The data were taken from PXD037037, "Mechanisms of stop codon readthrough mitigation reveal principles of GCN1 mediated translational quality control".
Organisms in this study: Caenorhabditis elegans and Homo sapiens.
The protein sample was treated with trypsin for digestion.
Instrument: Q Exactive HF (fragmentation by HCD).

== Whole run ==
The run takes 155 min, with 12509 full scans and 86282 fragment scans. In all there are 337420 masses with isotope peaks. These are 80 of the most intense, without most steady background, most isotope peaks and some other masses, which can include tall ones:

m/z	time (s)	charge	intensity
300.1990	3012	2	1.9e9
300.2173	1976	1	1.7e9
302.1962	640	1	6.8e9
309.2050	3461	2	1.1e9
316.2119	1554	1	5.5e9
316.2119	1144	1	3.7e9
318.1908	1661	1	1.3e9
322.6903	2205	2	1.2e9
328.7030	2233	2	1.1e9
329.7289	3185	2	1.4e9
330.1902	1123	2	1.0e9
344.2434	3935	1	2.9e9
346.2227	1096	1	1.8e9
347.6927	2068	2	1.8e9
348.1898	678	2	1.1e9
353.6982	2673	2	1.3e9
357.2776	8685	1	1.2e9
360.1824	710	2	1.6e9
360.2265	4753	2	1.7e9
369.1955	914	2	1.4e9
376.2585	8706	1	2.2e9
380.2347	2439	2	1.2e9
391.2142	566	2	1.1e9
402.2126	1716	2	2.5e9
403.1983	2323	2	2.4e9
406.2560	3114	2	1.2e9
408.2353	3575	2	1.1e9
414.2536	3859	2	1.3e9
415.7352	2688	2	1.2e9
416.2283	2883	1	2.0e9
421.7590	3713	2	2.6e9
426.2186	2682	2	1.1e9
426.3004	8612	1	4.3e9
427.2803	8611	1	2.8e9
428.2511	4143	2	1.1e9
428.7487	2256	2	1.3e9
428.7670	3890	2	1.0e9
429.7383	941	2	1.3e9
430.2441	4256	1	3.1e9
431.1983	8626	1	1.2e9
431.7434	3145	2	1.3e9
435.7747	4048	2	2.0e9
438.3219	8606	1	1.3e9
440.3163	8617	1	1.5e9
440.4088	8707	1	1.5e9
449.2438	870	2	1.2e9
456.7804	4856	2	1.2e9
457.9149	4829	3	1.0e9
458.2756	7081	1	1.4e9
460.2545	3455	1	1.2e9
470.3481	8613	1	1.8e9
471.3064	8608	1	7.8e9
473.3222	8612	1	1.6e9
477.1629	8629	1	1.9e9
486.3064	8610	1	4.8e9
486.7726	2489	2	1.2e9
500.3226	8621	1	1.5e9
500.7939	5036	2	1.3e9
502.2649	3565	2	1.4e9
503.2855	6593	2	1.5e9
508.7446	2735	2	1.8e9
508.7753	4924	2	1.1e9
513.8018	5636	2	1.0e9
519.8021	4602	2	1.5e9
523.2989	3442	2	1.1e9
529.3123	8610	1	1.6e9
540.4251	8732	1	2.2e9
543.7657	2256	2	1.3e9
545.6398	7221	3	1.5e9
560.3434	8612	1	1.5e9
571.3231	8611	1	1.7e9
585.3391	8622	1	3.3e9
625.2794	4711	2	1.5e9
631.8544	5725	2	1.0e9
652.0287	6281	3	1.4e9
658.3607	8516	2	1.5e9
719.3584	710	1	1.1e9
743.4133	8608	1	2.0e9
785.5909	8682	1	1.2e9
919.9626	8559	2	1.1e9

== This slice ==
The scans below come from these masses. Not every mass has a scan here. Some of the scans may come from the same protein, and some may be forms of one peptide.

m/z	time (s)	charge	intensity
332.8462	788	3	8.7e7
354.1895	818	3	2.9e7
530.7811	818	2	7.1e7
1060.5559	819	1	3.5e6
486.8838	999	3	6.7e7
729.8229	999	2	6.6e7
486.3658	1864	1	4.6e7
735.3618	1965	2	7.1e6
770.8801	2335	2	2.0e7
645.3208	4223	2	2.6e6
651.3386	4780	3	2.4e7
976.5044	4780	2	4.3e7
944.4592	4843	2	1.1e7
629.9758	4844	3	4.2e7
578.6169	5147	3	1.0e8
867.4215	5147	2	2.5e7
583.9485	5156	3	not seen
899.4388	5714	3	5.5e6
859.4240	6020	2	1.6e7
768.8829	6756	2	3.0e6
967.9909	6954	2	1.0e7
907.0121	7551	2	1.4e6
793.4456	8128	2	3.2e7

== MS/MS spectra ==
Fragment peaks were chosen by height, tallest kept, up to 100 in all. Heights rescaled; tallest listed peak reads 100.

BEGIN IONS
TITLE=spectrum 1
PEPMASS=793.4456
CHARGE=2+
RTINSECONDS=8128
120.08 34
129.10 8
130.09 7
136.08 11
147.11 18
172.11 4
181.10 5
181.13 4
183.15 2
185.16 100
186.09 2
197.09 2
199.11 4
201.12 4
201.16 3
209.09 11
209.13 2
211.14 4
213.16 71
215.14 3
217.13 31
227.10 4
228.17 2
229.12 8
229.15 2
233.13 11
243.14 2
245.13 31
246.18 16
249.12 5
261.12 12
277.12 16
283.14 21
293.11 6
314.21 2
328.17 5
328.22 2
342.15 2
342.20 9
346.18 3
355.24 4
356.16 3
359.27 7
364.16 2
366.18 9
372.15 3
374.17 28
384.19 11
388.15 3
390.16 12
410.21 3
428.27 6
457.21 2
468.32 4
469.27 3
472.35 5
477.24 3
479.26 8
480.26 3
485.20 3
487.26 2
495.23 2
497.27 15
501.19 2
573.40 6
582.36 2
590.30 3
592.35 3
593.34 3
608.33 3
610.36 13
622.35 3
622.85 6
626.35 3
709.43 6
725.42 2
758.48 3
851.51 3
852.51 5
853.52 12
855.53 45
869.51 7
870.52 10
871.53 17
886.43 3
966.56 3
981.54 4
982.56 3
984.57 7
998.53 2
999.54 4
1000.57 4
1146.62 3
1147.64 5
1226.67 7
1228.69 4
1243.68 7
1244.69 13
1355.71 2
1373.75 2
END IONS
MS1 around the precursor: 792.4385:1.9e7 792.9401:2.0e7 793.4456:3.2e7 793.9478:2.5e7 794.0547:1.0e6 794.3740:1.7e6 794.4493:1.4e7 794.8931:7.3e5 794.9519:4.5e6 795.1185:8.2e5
Peaks accounted for: 147.11 = y1, 246.18 = y2, 359.27 = y3, 472.35 = y4, 573.40 = y5, 758.48 = y7, 871.53 = y8, 1000.57 = y9, 1147.64 = y10, 1244.69 = y11, 622.85 = y11++, 213.16 = b2, 342.20 = b3, 129.10 = y1-H2O, 130.09 = y1-NH3, 228.17 = y2-H2O, 229.15 = y2-NH3, 853.52 = y8-H2O, 982.56 = y9-H2O, 1226.67 = y11-H2O, 185.16 = a2, 314.21 = a3, 186.09 = int(GQ), 199.11 = int(EP-CO), 201.12 = int(VE-CO), 209.09 = int(EP-H2O), 215.14 = int(TL), 217.13 = int(PF-CO), 227.10 = int(EP), 229.12 = int(VE), 245.13 = int(PF), 249.12 = int(FE-CO), 277.12 = int(FE), 328.22 = int(TLI), 372.15 = int(FEP[+15.9949]-H2O), 374.17 = int(EPF), 390.16 = int(FEP[+15.9949]), 626.35 = int(P[+15.9949]GQTLI), 120.08 = imm F
Proposed sequence: LVEPFEP[+15.9949]GQTLIVK
Estimated confidence: 45%

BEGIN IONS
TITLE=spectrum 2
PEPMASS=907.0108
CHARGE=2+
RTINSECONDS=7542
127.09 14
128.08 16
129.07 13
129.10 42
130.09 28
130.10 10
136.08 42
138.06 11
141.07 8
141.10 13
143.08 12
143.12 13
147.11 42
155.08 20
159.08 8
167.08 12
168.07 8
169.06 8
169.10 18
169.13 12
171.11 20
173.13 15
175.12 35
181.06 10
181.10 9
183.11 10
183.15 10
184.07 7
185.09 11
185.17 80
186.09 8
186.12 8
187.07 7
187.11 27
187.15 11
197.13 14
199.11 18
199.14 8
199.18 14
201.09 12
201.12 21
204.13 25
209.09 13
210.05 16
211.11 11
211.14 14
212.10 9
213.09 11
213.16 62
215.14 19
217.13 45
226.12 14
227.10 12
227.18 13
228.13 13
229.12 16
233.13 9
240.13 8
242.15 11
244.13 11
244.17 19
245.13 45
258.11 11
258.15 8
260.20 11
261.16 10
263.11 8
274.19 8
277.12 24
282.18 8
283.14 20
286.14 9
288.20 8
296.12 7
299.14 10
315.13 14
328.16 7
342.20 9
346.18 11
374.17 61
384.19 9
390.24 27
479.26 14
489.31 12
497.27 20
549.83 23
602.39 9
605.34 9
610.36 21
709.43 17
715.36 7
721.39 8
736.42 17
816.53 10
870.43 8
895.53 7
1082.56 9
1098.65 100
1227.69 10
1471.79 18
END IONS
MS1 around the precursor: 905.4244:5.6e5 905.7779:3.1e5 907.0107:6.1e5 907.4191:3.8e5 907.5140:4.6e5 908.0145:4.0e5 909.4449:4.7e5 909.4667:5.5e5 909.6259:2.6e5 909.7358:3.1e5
Peaks accounted for: 147.11 = y1, 204.13 = y2, 390.24 = y3, 489.31 = y4, 602.39 = y5, 816.53 = y7, 1098.65 = y10, 549.83 = y10++, 1227.69 = y11, 1471.79 = y13, 736.42 = y13++, 213.16 = b2, 342.20 = b3, 715.36 = b6, 129.10 = y1-H2O, 130.09 = y1-NH3, 186.12 = y2-H2O, 187.11 = y2-NH3, 605.34 = y11-H2O++, 185.17 = a2, 283.14 = int(PGQ), 374.17 = int(EPF), 384.19 = int(PGQT), 497.27 = int(PGQTL), 610.36 = int(PGQTLI)
Proposed sequence: LVEPFEPGQTLIVK[+58.0055]GK
Estimated confidence: 75%

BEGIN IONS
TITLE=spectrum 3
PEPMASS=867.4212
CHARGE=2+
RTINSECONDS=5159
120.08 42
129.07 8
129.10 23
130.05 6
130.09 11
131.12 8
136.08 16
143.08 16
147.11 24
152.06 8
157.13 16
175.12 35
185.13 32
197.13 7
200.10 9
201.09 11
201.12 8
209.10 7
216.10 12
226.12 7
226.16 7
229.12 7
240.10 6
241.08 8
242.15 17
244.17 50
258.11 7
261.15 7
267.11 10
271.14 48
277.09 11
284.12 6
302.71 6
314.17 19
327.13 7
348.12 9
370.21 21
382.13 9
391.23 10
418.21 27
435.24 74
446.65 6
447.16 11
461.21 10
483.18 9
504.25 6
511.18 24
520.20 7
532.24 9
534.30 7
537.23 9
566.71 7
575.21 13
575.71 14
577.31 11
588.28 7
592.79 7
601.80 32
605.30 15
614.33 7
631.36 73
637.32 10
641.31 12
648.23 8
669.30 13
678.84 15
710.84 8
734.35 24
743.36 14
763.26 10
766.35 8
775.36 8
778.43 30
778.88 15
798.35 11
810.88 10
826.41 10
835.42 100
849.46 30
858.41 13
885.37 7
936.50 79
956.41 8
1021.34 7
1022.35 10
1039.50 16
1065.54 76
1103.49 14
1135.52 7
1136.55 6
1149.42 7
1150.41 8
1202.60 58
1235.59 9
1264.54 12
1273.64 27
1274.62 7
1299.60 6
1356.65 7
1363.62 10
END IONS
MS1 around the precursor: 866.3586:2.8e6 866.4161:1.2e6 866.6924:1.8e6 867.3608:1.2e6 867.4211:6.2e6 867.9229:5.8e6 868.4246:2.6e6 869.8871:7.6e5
Peaks accounted for: 175.12 = y1, 435.24 = y3, 534.30 = y4, 631.36 = y5, 778.43 = y6, 849.46 = y7, 936.50 = y8, 1065.54 = y9, 1202.60 = y10, 601.80 = y10++, 1273.64 = y11, 637.32 = y11++, 710.84 = y12++, 775.36 = y13++, 810.88 = y14++, 185.13 = b2, 314.17 = b3, 461.21 = b4, 532.24 = b5, 669.30 = b6, 798.35 = b7, 885.37 = b8, 956.41 = b9, 1103.49 = b10, 1299.60 = b12, 418.21 = y3-NH3, 614.33 = y5-NH3, 592.79 = y10-H2O++, 678.84 = y12-CH4SO++, 743.36 = y13-CH4SO++, 766.35 = y13-H2O++, 778.88 = y14-CH4SO++, 605.30 = b6-CH4SO, 734.35 = b7-CH4SO, 157.13 = a2, 504.25 = a5, 641.31 = a6, 835.42 = parent-CH4SO++, 858.41 = parent-H2O++, 197.13 = int(PV), 201.09 = int(AE), 209.10 = int(AH), 267.11 = int(HE), 277.09 = int(EM[+15.9949]), 348.12 = int(AEM[+15.9949]), 120.08 = imm F, 136.08 = imm Y
Proposed sequence: LAEM[+15.9949]AHESAFPVPYR
Estimated confidence: 99%

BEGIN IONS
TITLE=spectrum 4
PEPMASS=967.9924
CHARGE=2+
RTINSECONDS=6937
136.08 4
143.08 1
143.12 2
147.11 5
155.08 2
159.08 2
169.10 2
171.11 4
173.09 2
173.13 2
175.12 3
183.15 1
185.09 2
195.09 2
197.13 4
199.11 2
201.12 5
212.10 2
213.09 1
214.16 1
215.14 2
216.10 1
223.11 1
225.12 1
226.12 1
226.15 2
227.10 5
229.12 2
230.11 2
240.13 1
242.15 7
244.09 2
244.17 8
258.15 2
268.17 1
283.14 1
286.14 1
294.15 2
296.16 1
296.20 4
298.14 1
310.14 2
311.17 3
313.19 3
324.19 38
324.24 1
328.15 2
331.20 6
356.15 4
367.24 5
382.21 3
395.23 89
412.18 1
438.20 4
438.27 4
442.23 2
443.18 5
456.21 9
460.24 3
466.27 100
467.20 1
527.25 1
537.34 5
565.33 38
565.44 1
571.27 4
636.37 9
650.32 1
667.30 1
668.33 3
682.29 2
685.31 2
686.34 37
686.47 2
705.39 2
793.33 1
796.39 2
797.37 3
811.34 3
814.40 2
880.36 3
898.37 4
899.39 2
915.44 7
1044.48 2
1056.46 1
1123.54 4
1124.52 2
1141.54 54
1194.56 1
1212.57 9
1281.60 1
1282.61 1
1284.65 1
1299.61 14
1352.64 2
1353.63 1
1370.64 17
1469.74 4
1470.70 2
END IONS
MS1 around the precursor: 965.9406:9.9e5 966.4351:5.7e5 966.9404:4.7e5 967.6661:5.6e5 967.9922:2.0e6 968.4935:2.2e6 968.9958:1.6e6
Peaks accounted for: 147.11 = y1, 244.17 = y2, 331.20 = y3, 460.24 = y4, 686.34 = y6, 814.40 = y7, 915.44 = y8, 1044.48 = y9, 1141.54 = y10, 571.27 = y10++, 1212.57 = y11, 1299.61 = y12, 1370.64 = y13, 225.12 = b2, 324.19 = b3, 395.23 = b4, 466.27 = b5, 565.33 = b6, 636.37 = b7, 226.15 = y2-H2O, 313.19 = y3-H2O, 442.23 = y4-H2O, 668.33 = y6-H2O, 796.39 = y7-H2O, 797.37 = y7-NH3, 1123.54 = y10-H2O, 1124.52 = y10-NH3, 1194.56 = y11-H2O, 1281.60 = y12-H2O, 1352.64 = y13-H2O, 1353.63 = y13-NH3, 705.39 = b8-H2O, 197.13 = a2, 296.20 = a3, 367.24 = a4, 438.27 = a5, 537.34 = a6, 143.08 = int(AA), 143.12 = int(VA-CO), 159.08 = int(AS), 169.10 = int(AP), 171.11 = int(VA), 185.09 = int(SP), 199.11 = int(PE-CO), 212.10 = int(TQ-H2O), 226.12 = int(QP), 227.10 = int(PE), 230.11 = int(TQ), 240.13 = int(VAS-H2O), 242.15 = int(VAA), 258.15 = int(VAS), 298.14 = int(APE), 310.14 = int(PET-H2O), 328.15 = int(PET), 356.15 = int(PEE), 443.18 = int(PEES), 456.21 = int(PETQ), 1282.61 = y12-H2O iso1
Proposed sequence: [-17.0265]-QIVAAVASAPETQPEESPK
Estimated confidence: 99%

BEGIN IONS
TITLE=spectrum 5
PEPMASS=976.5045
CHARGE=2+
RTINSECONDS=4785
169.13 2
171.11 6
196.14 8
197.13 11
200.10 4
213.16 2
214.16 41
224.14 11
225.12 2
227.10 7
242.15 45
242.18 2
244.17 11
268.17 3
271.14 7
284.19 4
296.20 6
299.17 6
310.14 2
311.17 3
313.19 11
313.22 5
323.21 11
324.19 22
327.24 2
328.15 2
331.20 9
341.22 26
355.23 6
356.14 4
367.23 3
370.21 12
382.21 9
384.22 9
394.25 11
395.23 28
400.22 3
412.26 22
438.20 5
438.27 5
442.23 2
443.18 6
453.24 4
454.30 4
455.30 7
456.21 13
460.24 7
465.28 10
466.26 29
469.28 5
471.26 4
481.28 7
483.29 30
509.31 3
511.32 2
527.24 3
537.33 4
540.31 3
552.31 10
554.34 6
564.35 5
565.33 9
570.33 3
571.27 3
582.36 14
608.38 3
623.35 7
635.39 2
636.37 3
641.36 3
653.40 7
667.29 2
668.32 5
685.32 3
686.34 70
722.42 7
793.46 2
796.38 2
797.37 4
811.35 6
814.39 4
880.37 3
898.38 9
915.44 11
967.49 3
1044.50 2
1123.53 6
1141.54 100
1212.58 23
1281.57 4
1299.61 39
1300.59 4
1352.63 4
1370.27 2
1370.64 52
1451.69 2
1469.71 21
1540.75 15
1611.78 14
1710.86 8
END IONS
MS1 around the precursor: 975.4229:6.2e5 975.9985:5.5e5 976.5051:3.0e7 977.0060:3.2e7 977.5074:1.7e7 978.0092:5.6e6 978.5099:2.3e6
Compared with scan 4, the neutral mass is about 17.02 Da heavier. Recurring here: scan 4's y4, y6, y8, y10, y10++, y11, y12 and y13. Shifted by that mass: scan 4's b2 to 242.15, b3 to 341.22, b4 to 412.26, b5 to 483.29, b6 to 582.36.
Peaks accounted for: 244.17 = y2, 331.20 = y3, 460.24 = y4, 686.34 = y6, 915.44 = y8, 1141.54 = y10, 571.27 = y10++, 1212.58 = y11, 1299.61 = y12, 1370.64 = y13, 1469.71 = y14, 1540.75 = y15, 1611.78 = y16, 1710.86 = y17, 242.15 = b2, 341.22 = b3, 412.26 = b4, 483.29 = b5, 582.36 = b6, 653.40 = b7, 313.19 = y3-H2O, 442.23 = y4-H2O, 668.32 = y6-H2O, 796.38 = y7-H2O, 797.37 = y7-NH3, 1123.53 = y10-H2O, 1352.63 = y13-H2O, 1451.69 = y14-H2O, 224.14 = b2-H2O, 225.12 = b2-NH3, 323.21 = b3-H2O, 324.19 = b3-NH3, 394.25 = b4-H2O, 395.23 = b4-NH3, 465.28 = b5-H2O, 466.26 = b5-NH3, 564.35 = b6-H2O, 565.33 = b6-NH3, 635.39 = b7-H2O, 636.37 = b7-NH3, 722.42 = b8-H2O, 793.46 = b9-H2O, 214.16 = a2, 313.22 = a3, 455.30 = a5, 967.49 = parent-H2O++, 171.11 = int(VA), 213.16 = int(IV), 227.10 = int(PE), 284.19 = int(IVA), 310.14 = int(PET-H2O), 328.15 = int(PET), 355.23 = int(IVAA), 356.14 = int(PEE), 443.18 = int(PEES), 456.21 = int(PETQ)
Proposed sequence: QIVAAVASAPETQPEESPK
Estimated confidence: 99%

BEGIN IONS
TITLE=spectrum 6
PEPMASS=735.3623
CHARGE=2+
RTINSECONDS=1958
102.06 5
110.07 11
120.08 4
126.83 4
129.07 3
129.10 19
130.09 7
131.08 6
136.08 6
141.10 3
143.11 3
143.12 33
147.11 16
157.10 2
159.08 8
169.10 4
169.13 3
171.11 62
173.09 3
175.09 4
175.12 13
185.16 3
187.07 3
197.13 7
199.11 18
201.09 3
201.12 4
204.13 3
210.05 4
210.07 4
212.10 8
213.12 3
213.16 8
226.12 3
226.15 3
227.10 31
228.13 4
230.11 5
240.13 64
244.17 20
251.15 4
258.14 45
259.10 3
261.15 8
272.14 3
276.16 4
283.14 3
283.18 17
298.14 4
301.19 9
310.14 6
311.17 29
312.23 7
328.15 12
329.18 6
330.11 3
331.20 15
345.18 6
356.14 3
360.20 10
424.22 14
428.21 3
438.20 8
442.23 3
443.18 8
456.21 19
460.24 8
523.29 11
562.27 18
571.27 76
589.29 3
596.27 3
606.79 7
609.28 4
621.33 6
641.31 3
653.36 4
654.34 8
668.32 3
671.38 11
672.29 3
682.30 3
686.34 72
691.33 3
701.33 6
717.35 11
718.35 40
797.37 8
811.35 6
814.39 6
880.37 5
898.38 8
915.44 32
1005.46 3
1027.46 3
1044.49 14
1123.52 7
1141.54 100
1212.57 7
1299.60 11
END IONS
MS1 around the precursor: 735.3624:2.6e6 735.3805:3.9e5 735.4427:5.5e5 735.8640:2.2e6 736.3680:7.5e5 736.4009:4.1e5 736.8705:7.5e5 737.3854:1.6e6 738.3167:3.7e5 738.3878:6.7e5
Relative to scan 5, the neutral mass is about 482.28 Da lighter. The peaks in common include that scan's y3, y4, y6, y8, y10, y10++, y11 and y12. Moved by the same mass: that scan's b7 to 171.11 (b2 here).
Peaks accounted for: 147.11 = y1, 244.17 = y2, 331.20 = y3, 460.24 = y4, 589.29 = y5, 686.34 = y6, 814.39 = y7, 915.44 = y8, 1044.49 = y9, 1141.54 = y10, 571.27 = y10++, 1212.57 = y11, 606.79 = y11++, 1299.60 = y12, 171.11 = b2, 258.14 = b3, 329.18 = b4, 129.10 = y1-H2O, 130.09 = y1-NH3, 226.15 = y2-H2O, 442.23 = y4-H2O, 668.32 = y6-H2O, 797.37 = y7-NH3, 1027.46 = y9-NH3, 1123.52 = y10-H2O, 562.27 = y10-H2O++, 240.13 = b3-H2O, 311.17 = b4-H2O, 143.12 = a2, 301.19 = a4, 131.08 = int(AS-CO), 141.10 = int(AP-CO), 159.08 = int(AS), 169.10 = int(AP), 199.11 = int(PE-CO), 212.10 = int(TQ-H2O), 226.12 = int(QP), 227.10 = int(PE), 230.11 = int(TQ), 298.14 = int(APE), 310.14 = int(PET-H2O), 328.15 = int(PET), 356.14 = int(PEE), 443.18 = int(PEES), 456.21 = int(PETQ), 682.30 = int(PETQPE), 102.06 = imm E
Proposed sequence: VASAPETQPEESPK
Estimated confidence: 99%

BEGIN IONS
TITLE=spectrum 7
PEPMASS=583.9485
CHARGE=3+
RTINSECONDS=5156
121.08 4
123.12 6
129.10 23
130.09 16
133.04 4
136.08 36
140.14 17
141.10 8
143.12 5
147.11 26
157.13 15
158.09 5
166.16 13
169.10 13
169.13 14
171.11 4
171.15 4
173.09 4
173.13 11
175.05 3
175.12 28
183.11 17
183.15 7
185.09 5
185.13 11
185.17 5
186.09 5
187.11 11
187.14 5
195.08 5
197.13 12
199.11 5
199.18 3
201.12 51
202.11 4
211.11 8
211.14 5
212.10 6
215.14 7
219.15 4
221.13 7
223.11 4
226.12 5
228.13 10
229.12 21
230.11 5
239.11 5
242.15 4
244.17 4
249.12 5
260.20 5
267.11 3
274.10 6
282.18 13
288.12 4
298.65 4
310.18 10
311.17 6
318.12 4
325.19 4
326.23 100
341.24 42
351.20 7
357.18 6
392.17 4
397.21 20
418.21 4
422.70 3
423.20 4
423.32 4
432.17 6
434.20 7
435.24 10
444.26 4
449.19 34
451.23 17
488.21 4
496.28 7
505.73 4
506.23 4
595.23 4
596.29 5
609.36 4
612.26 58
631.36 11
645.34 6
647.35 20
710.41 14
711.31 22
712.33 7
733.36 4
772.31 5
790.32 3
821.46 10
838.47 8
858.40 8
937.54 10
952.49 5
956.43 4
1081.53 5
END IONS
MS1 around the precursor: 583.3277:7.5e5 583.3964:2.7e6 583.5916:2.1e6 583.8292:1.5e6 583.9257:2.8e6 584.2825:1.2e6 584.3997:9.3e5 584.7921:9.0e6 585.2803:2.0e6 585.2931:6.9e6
Peaks accounted for: 175.12 = y1, 451.23 = y3, 226.12 = y3++, 647.35 = y5, 952.49 = y8, 1081.53 = y9, 185.13 = b2, 956.43 = b9, 158.09 = y1-NH3, 434.20 = y3-NH3, 397.21 = b4-CH4SO, 157.13 = a2, 136.08 = imm Y
Proposed sequence: LAEM[+15.9949]AHESAFPVP[+15.9949]YR
Estimated confidence: 35%

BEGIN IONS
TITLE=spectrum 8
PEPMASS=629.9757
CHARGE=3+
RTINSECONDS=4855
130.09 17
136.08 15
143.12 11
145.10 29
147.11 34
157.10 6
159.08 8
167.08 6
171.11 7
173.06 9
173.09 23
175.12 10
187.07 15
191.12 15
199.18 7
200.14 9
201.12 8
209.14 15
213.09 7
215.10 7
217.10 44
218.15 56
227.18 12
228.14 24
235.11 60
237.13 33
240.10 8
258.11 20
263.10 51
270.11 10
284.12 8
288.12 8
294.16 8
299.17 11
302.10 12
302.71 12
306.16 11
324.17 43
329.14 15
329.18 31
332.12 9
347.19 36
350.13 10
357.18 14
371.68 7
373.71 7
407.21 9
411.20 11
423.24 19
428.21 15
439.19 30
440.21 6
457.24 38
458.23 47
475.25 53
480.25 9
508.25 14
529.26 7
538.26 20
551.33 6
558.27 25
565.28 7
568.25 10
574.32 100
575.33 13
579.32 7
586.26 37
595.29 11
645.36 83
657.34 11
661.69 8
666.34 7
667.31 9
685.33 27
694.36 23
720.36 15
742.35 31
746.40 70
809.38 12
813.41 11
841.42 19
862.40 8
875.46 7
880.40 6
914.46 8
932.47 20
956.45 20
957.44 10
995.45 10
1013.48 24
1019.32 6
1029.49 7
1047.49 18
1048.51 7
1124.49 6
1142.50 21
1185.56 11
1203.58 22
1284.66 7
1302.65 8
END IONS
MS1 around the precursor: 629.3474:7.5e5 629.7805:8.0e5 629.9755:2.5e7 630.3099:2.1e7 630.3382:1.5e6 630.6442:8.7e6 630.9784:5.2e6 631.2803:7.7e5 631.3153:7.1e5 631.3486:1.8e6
Peaks accounted for: 147.11 = y1, 218.15 = y2, 347.19 = y3, 475.25 = y4, 574.32 = y5, 645.36 = y6, 746.40 = y7, 373.71 = y7++, 932.47 = y9, 1047.49 = y10, 1203.58 = y12, 1302.65 = y13, 720.36 = y14++, 813.41 = y16++, 263.10 = b2, 350.13 = b3, 586.26 = b5, 685.33 = b6, 742.35 = b7, 371.68 = b7++, 841.42 = b8, 956.45 = b9, 1013.48 = b10, 1142.50 = b11, 130.09 = y1-NH3, 200.14 = y2-H2O, 201.12 = y2-NH3, 329.18 = y3-H2O, 457.24 = y4-H2O, 458.23 = y4-NH3, 914.46 = y9-H2O, 1029.49 = y10-H2O, 1185.56 = y12-H2O, 332.12 = b3-H2O, 568.25 = b5-H2O, 667.31 = b6-H2O, 995.45 = b10-H2O, 862.40 = b17-H2O++, 235.11 = a2, 558.27 = a5, 657.34 = a6, 143.12 = int(AV-CO), 145.10 = int(TA-CO), 157.10 = int(VG), 159.08 = int(GE-CO), 171.11 = int(AV), 173.06 = int(DG), 173.09 = int(TA), 187.07 = int(GE), 209.14 = int(VH-CO), 215.10 = int(VD), 228.14 = int(VQ), 237.13 = int(VH), 240.10 = int(QE-H2O), 258.11 = int(QE), 270.11 = int(GET-H2O), 288.12 = int(GET), 294.16 = int(HVG), 299.17 = int(AVQ), 302.10 = int(DGE), 306.16 = int(SVH-H2O), 324.17 = int(SVH), 329.14 = int(QEA), 357.18 = int(VQE), 423.24 = int(SVHV), 428.21 = int(AVQE), 439.19 = int(DSVH)
Proposed sequence: FDSVHVGVDGETAVQEAK
Estimated confidence: 99%

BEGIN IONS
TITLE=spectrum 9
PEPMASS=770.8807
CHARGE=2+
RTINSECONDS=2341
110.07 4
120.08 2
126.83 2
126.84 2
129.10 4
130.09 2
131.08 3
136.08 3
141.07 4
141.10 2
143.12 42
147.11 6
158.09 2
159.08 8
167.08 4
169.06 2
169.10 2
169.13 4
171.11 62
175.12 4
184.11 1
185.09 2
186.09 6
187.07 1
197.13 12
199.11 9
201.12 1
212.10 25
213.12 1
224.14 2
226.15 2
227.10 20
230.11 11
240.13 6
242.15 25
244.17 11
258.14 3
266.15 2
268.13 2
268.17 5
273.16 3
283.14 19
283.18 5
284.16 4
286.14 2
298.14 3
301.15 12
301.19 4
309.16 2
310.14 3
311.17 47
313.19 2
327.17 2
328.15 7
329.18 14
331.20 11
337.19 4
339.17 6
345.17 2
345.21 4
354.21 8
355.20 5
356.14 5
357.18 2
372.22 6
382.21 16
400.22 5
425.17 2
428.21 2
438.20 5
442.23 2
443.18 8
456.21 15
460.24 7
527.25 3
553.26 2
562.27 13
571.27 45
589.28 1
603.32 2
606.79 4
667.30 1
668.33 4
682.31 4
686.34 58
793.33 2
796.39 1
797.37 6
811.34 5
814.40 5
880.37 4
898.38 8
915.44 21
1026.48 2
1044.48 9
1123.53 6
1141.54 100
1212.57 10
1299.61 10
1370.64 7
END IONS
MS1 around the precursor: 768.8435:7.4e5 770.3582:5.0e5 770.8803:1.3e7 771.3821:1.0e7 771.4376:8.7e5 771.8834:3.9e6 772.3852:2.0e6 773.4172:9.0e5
Relative to scan 6, the neutral mass is about 71.04 Da heavier. Shared peaks include that scan's y7, y8, y9, y10, y10++, y11, y11++ and y12. Moved by the same mass: scan 6's b2 to 242.15 (b3 here), b3 to 329.18 (b4 here), b4 to 400.22 (b5 here).
Peaks accounted for: 147.11 = y1, 244.17 = y2, 331.20 = y3, 460.24 = y4, 589.28 = y5, 686.34 = y6, 814.40 = y7, 915.44 = y8, 1044.48 = y9, 1141.54 = y10, 571.27 = y10++, 1212.57 = y11, 606.79 = y11++, 1299.61 = y12, 1370.64 = y13, 171.11 = b2, 242.15 = b3, 329.18 = b4, 400.22 = b5, 129.10 = y1-H2O, 130.09 = y1-NH3, 226.15 = y2-H2O, 313.19 = y3-H2O, 442.23 = y4-H2O, 668.33 = y6-H2O, 797.37 = y7-NH3, 1026.48 = y9-H2O, 1123.53 = y10-H2O, 562.27 = y10-H2O++, 224.14 = b3-H2O, 311.17 = b4-H2O, 382.21 = b5-H2O, 143.12 = a2, 301.19 = a4, 372.22 = a5, 131.08 = int(AS-CO), 141.07 = int(AS-H2O), 141.10 = int(AP-CO), 159.08 = int(AS), 167.08 = int(SP-H2O), 169.10 = int(AP), 185.09 = int(SP), 199.11 = int(PE-CO), 212.10 = int(TQ-H2O), 227.10 = int(PE), 230.11 = int(TQ), 240.13 = int(VAS-H2O), 258.14 = int(VAS), 298.14 = int(APE), 309.16 = int(TQP-H2O), 310.14 = int(PET-H2O), 327.17 = int(TQP), 328.15 = int(PET), 356.14 = int(PEE), 443.18 = int(PEES), 456.21 = int(PETQ), 682.31 = int(PETQPE)
Proposed sequence: AVASAPETQPEESPK
Estimated confidence: 99%

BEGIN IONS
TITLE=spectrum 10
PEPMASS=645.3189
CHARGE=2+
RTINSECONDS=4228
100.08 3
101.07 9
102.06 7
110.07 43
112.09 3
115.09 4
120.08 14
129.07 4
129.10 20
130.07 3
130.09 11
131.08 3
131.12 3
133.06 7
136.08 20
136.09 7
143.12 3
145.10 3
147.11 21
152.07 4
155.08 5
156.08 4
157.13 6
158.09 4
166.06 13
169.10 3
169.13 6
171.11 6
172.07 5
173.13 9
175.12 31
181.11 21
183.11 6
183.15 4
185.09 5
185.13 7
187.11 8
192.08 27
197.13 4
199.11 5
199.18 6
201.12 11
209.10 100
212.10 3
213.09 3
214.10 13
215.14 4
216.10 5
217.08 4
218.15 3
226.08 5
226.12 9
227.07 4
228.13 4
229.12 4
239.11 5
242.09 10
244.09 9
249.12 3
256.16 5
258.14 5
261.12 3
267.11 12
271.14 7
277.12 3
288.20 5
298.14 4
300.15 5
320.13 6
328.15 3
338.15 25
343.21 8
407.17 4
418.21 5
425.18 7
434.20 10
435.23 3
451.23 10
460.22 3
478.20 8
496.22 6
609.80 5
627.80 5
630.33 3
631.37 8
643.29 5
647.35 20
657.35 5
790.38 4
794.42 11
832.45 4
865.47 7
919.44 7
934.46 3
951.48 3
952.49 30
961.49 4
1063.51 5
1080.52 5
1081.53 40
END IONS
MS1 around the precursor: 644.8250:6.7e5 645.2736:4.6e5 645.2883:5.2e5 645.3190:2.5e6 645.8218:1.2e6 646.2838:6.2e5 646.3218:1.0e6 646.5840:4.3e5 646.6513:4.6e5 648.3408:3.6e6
Peaks accounted for: 175.12 = y1, 451.23 = y3, 647.35 = y5, 794.42 = y6, 865.47 = y7, 952.49 = y8, 1081.53 = y9, 609.80 = y10++, 209.10 = b2, 338.15 = b3, 425.18 = b4, 496.22 = b5, 643.29 = b6, 158.09 = y1-NH3, 434.20 = y3-NH3, 630.33 = y5-NH3, 1063.51 = y9-H2O, 320.13 = b3-H2O, 407.17 = b4-H2O, 478.20 = b5-H2O, 181.11 = a2, 169.13 = int(PV-CO), 197.13 = int(PV), 217.08 = int(ES), 239.11 = int(HE-CO), 249.12 = int(P[+15.9949]Y-CO), 267.11 = int(HE), 277.12 = int(P[+15.9949]Y), 102.06 = imm E, 110.07 = imm H, 112.09 = imm R-NH3, 120.08 = imm F, 136.08 = imm Y
Proposed sequence: AHESAFPVP[+15.9949]YR
Estimated confidence: 65%
Runners-up: AHESAFP[+15.9949]VPYR (10%)
These differ only in where the modification sits.

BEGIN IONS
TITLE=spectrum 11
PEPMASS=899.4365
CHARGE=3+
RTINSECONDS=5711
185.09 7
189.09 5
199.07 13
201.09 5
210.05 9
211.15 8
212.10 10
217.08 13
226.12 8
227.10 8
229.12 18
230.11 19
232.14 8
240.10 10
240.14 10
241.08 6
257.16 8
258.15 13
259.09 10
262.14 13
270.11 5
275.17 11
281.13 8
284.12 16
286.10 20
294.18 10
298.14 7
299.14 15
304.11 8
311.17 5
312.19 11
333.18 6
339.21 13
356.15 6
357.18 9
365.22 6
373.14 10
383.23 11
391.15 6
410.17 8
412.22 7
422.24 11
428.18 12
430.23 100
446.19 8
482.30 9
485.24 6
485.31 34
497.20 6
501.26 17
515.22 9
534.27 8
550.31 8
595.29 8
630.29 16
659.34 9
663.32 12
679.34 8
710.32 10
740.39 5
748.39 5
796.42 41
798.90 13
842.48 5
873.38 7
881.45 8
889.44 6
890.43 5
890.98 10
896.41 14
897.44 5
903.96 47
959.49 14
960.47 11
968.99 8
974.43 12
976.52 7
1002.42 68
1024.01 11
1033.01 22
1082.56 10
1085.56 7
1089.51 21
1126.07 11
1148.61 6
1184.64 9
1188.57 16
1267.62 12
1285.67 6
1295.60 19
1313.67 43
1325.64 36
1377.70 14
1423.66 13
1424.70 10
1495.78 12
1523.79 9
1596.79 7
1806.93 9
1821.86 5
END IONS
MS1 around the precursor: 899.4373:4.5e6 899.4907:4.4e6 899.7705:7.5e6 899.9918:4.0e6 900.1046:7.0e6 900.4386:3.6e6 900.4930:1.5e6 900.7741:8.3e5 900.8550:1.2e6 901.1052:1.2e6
Peaks accounted for: 262.14 = y2, 333.18 = y3, 430.23 = y4, 501.26 = y5, 659.34 = y7, 889.44 = y9, 960.47 = y10, 1089.51 = y11, 1188.57 = y12, 1325.64 = y13, 663.32 = y13++, 1424.70 = y14, 748.39 = y15++, 1596.79 = y16, 798.90 = y16++, 1806.93 = y18, 903.96 = y18++, 1033.01 = y20++, 1082.56 = y21++, 1126.07 = y22++, 230.11 = b3, 446.19 = b5, 412.22 = y4-H2O, 959.49 = y19-H2O++, 1024.01 = y20-H2O++, 212.10 = b3-H2O, 299.14 = b4-H2O, 428.18 = b5-H2O, 515.22 = b6-H2O, 240.14 = int(AAP), 284.12 = int(PAD), 286.10 = int(SSE-H2O), 294.18 = int(PIT-H2O), 304.11 = int(SSE), 311.17 = int(AAPA), 312.19 = int(PIT), 383.23 = int(PITA), 391.15 = int(SSES), 482.30 = int(PITAV)
Proposed sequence: AASSESVEEPITAVHVEATESAAPADK
Estimated confidence: 99%

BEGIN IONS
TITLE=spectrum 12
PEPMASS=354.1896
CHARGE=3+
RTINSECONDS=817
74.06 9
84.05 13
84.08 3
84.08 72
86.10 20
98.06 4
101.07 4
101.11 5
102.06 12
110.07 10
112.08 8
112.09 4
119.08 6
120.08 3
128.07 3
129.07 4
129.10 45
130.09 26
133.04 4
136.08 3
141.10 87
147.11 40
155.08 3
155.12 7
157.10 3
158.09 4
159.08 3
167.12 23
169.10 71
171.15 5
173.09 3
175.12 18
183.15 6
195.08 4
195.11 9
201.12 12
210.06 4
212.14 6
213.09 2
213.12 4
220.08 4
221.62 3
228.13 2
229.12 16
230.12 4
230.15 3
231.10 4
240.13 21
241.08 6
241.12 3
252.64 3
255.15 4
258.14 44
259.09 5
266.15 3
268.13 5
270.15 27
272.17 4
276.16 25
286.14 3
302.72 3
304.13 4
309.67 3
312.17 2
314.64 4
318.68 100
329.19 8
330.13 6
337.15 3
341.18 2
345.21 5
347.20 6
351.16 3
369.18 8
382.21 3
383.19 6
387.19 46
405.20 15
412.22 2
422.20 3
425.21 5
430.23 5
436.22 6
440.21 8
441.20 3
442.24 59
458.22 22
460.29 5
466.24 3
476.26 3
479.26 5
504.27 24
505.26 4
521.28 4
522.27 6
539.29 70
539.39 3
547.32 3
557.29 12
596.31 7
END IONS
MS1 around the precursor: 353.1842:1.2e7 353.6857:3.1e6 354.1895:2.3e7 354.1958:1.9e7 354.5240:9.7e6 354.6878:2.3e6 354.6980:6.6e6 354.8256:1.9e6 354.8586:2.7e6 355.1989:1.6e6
Peaks accounted for: 147.11 = y1, 74.06 = y1++, 276.16 = y2, 405.20 = y3, 504.27 = y4, 252.64 = y4++, 258.14 = b2, 387.19 = b3, 458.22 = b4, 557.29 = b5, 129.10 = y1-H2O, 130.09 = y1-NH3, 240.13 = b2-H2O, 241.12 = b2-NH3, 369.18 = b3-H2O, 440.21 = b4-H2O, 441.20 = b4-NH3, 101.11 = a1, 230.15 = a2, 330.13 = int(EEA), 84.05 = imm E-H2O, 84.08 = imm K-NH3, 102.06 = imm E
Proposed sequence: KEEAVVEEK
Estimated confidence: 99%

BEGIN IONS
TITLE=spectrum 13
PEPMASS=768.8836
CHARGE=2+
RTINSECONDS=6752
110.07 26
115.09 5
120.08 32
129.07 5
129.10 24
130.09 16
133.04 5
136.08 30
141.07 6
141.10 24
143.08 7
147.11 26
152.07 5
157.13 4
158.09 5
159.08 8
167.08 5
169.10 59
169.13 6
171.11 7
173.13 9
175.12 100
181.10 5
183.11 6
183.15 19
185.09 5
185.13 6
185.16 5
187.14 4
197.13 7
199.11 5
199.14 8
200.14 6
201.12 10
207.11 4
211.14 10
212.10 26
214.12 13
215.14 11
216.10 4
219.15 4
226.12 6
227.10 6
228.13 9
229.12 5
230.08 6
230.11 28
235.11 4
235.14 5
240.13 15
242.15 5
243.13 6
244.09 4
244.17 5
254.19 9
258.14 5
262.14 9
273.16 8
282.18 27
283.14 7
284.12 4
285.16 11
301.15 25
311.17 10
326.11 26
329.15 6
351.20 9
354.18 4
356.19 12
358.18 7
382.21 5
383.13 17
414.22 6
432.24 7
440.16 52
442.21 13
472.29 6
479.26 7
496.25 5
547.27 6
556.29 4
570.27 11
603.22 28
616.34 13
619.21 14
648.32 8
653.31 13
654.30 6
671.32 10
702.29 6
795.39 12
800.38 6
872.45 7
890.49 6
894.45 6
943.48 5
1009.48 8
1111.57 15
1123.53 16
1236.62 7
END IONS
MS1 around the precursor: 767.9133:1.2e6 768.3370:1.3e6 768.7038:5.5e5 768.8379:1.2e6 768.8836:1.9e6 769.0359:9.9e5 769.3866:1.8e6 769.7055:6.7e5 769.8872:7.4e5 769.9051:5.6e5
Peaks accounted for: 147.11 = y1, 262.14 = y2, 432.24 = y4, 547.27 = y5, 648.32 = y6, 795.39 = y7, 894.45 = y8, 1009.48 = y9, 1123.53 = y10, 159.08 = b2, 230.11 = b3, 301.15 = b4, 129.10 = y1-H2O, 130.09 = y1-NH3, 141.07 = b2-H2O, 212.10 = b3-H2O, 283.14 = b4-H2O, 273.16 = a4, 329.15 = int(NDV), 120.08 = imm F
Proposed sequence: ASAAINDVFTDAVDK
Estimated confidence: 99%

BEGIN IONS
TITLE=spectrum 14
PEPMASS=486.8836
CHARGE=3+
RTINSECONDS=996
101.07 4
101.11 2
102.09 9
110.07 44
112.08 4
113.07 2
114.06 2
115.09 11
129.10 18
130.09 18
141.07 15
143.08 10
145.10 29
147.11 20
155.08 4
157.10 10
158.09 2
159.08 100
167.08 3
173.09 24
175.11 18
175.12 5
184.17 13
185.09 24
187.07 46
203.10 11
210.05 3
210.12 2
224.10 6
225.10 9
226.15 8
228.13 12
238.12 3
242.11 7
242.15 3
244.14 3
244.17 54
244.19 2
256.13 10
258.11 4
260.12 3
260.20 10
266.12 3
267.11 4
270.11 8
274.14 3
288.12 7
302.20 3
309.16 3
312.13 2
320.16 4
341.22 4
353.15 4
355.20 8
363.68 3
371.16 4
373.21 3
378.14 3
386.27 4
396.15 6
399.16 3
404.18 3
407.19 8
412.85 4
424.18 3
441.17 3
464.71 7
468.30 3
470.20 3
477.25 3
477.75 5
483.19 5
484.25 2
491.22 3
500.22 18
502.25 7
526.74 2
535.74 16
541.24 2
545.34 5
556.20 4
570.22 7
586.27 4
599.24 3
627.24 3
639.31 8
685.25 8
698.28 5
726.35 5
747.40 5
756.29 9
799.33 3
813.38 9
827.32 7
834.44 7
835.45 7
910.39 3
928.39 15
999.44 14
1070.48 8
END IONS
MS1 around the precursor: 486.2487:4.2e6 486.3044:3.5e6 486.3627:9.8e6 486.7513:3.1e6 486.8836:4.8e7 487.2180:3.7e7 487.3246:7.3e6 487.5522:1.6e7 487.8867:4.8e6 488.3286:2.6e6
Peaks accounted for: 147.11 = y1, 244.17 = y2, 373.21 = y3, 502.25 = y4, 639.31 = y5, 320.16 = y5++, 726.35 = y6, 363.68 = y6++, 813.38 = y7, 407.19 = y7++, 928.39 = y8, 464.71 = y8++, 999.44 = y9, 500.22 = y9++, 1070.48 = y10, 535.74 = y10++, 586.27 = y11++, 187.07 = b2, 288.12 = b3, 129.10 = y1-H2O, 130.09 = y1-NH3, 226.15 = y2-H2O, 355.20 = y3-H2O, 484.25 = y4-H2O, 910.39 = y8-H2O, 491.22 = y9-H2O++, 526.74 = y10-H2O++, 270.11 = b3-H2O, 371.16 = b4-H2O, 470.20 = b10-H2O++, 599.24 = b12-H2O++, 159.08 = a2, 260.12 = a3, 115.09 = int(AA-CO), 143.08 = int(AA), 145.10 = int(AT-CO), 155.08 = int(AT-H2O), 173.09 = int(AT), 185.09 = int(TT-H2O), 203.10 = int(TT), 225.10 = int(SH), 256.13 = int(ATT-H2O), 258.11 = int(AAD), 267.11 = int(HE), 274.14 = int(ATT), 312.13 = int(SSH), 378.14 = int(HEE-H2O), 396.15 = int(HEE), 441.17 = int(SSHE), 101.11 = imm K, 110.07 = imm H
Proposed sequence: DATTAADSSHEEPK
Estimated confidence: 99%

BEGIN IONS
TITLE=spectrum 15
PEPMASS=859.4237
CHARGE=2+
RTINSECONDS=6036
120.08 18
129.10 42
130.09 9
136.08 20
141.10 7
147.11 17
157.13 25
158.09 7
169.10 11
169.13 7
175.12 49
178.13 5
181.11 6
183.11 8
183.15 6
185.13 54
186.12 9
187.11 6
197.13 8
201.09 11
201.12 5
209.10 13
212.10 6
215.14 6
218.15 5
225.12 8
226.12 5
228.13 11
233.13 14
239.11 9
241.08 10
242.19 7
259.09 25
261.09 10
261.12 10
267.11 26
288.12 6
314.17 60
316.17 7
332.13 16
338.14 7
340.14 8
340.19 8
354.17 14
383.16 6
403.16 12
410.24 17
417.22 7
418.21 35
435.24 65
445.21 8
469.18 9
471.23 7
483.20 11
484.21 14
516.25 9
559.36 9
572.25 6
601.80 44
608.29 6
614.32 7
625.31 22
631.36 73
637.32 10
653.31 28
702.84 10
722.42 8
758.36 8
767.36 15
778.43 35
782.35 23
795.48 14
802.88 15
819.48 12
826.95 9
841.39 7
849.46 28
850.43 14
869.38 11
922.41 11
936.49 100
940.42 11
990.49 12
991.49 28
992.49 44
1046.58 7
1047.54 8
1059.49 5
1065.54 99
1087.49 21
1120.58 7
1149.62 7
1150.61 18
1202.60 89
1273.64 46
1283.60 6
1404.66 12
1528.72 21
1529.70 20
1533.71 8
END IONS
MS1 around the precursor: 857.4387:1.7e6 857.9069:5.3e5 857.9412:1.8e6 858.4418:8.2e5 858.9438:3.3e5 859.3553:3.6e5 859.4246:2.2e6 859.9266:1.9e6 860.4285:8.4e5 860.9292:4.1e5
Compared with scan 3, the neutral mass is about 15.99 Da lighter. The peaks in common include scan 3's y6, y7, y8, y9, y10, y10++, y11 and y11++. Moved by the same mass: that scan's b4 to 445.21, b5 to 516.25, b6 to 653.31, b7 to 782.35, b8 to 869.38.
Peaks accounted for: 175.12 = y1, 435.24 = y3, 631.36 = y5, 778.43 = y6, 849.46 = y7, 936.49 = y8, 1065.54 = y9, 1202.60 = y10, 601.80 = y10++, 1273.64 = y11, 637.32 = y11++, 1404.66 = y12, 702.84 = y12++, 1533.71 = y13, 767.36 = y13++, 802.88 = y14++, 185.13 = b2, 314.17 = b3, 445.21 = b4, 516.25 = b5, 653.31 = b6, 782.35 = b7, 869.38 = b8, 940.42 = b9, 1087.49 = b10, 1283.60 = b12, 158.09 = y1-NH3, 418.21 = y3-NH3, 614.32 = y5-NH3, 758.36 = y13-H2O++, 922.41 = b9-H2O, 157.13 = a2, 417.22 = a4, 625.31 = a6, 841.39 = a8, 1059.49 = a10, 169.13 = int(PV-CO), 181.11 = int(AH-CO), 197.13 = int(PV), 201.09 = int(AE), 209.10 = int(AH), 233.13 = int(PY-CO), 239.11 = int(HE-CO), 261.09 = int(EM), 261.12 = int(PY), 267.11 = int(HE), 288.12 = int(ESA), 316.17 = int(AFP), 332.13 = int(AEM), 338.14 = int(AHE), 340.14 = int(MAH), 403.16 = int(AEMA), 469.18 = int(EMAH), 120.08 = imm F, 136.08 = imm Y
Proposed sequence: LAEMAHESAFPVPYR
Estimated confidence: 99%

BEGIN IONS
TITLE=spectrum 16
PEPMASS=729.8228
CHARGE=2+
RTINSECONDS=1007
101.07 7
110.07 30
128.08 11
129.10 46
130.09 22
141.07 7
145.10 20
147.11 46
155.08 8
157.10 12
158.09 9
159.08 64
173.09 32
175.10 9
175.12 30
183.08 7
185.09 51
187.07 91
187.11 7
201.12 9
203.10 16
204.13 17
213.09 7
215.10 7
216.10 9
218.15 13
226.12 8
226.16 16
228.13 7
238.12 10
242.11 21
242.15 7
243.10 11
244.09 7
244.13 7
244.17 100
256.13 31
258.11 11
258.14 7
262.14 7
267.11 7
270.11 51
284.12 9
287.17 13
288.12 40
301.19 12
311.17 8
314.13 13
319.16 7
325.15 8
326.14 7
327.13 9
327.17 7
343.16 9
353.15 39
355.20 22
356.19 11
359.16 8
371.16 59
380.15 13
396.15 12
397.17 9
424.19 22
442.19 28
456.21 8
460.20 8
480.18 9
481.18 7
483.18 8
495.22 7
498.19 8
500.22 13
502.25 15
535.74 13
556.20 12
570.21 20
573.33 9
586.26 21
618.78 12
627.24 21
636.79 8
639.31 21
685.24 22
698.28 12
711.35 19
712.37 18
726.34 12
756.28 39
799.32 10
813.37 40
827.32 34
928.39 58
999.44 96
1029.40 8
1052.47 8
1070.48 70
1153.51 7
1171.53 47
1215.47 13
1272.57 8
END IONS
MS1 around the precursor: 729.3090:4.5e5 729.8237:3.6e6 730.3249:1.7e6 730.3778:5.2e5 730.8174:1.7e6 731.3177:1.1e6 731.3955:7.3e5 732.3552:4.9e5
The same neutral mass as scan 14, in a different charge state and at about the same time. The peaks in common include scan 14's y6, y7, y8, y9, y9++, y10, y10++ and y11++.
Peaks accounted for: 147.11 = y1, 244.17 = y2, 502.25 = y4, 639.31 = y5, 726.34 = y6, 813.37 = y7, 928.39 = y8, 999.44 = y9, 500.22 = y9++, 1070.48 = y10, 535.74 = y10++, 1171.53 = y11, 586.26 = y11++, 1272.57 = y12, 636.79 = y12++, 187.07 = b2, 288.12 = b3, 460.20 = b5, 1215.47 = b12, 129.10 = y1-H2O, 130.09 = y1-NH3, 226.16 = y2-H2O, 355.20 = y3-H2O, 1052.47 = y10-H2O, 1153.51 = y11-H2O, 270.11 = b3-H2O, 371.16 = b4-H2O, 442.19 = b5-H2O, 159.08 = a2, 145.10 = int(AT-CO), 155.08 = int(AT-H2O), 173.09 = int(AT), 185.09 = int(TT-H2O), 203.10 = int(TT), 258.11 = int(AAD), 267.11 = int(HE), 359.16 = int(TAAD), 396.15 = int(HEE), 483.18 = int(SHEE), 110.07 = imm H
Proposed sequence: DATTAADSSHEEPK
Estimated confidence: 99%

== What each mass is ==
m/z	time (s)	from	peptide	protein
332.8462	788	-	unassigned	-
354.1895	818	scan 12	KEEAVVEEK	lec-2
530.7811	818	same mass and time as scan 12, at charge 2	KEEAVVEEK	lec-2
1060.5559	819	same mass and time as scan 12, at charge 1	KEEAVVEEK	lec-2
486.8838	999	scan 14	DATTAADSSHEEPK	lec-2
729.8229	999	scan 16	DATTAADSSHEEPK	lec-2
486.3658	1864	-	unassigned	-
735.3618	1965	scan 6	VASAPETQPEESPK	lec-2
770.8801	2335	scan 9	AVASAPETQPEESPK	lec-2
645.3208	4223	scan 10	AHESAFPVP[+15.9949]YR (uncertain)	lec-2, if the peptide is right
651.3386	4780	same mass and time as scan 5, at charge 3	QIVAAVASAPETQPEESPK	lec-2
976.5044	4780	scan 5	QIVAAVASAPETQPEESPK	lec-2
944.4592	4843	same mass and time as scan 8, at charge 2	FDSVHVGVDGETAVQEAK	lec-2
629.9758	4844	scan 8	FDSVHVGVDGETAVQEAK	lec-2
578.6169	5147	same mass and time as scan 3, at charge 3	LAEM[+15.9949]AHESAFPVPYR	lec-2
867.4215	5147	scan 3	LAEM[+15.9949]AHESAFPVPYR	lec-2
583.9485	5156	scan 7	LAEM[+15.9949]AHESAFPVP[+15.9949]YR (only a guess)	lec-2, if the peptide is right
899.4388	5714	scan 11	AASSESVEEPITAVHVEATESAAPADK	lec-2
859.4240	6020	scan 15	LAEMAHESAFPVPYR	lec-2
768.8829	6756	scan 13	ASAAINDVFTDAVDK	lec-2
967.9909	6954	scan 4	[-17.0265]-QIVAAVASAPETQPEESPK	lec-2
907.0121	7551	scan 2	LVEPFEPGQTLIVK[+58.0055]GK (uncertain)	lec-2, if the peptide is right
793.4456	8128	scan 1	LVEPFEP[+15.9949]GQTLIVK (only a guess)	lec-2, if the peptide is right

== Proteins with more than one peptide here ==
- Scans 3, 4, 5, 6, 8, 9, 11, 12, 13, 14, 15 and 16: 9 peptides of 32 kDa GBP (lec-2, Q20684). These scans cover residues 53-67, 86-112, 442-468, 637-650, 942-960 and 965-979 of its 1245 residues. Scans 1, 2, 7 and 10 may belong here too.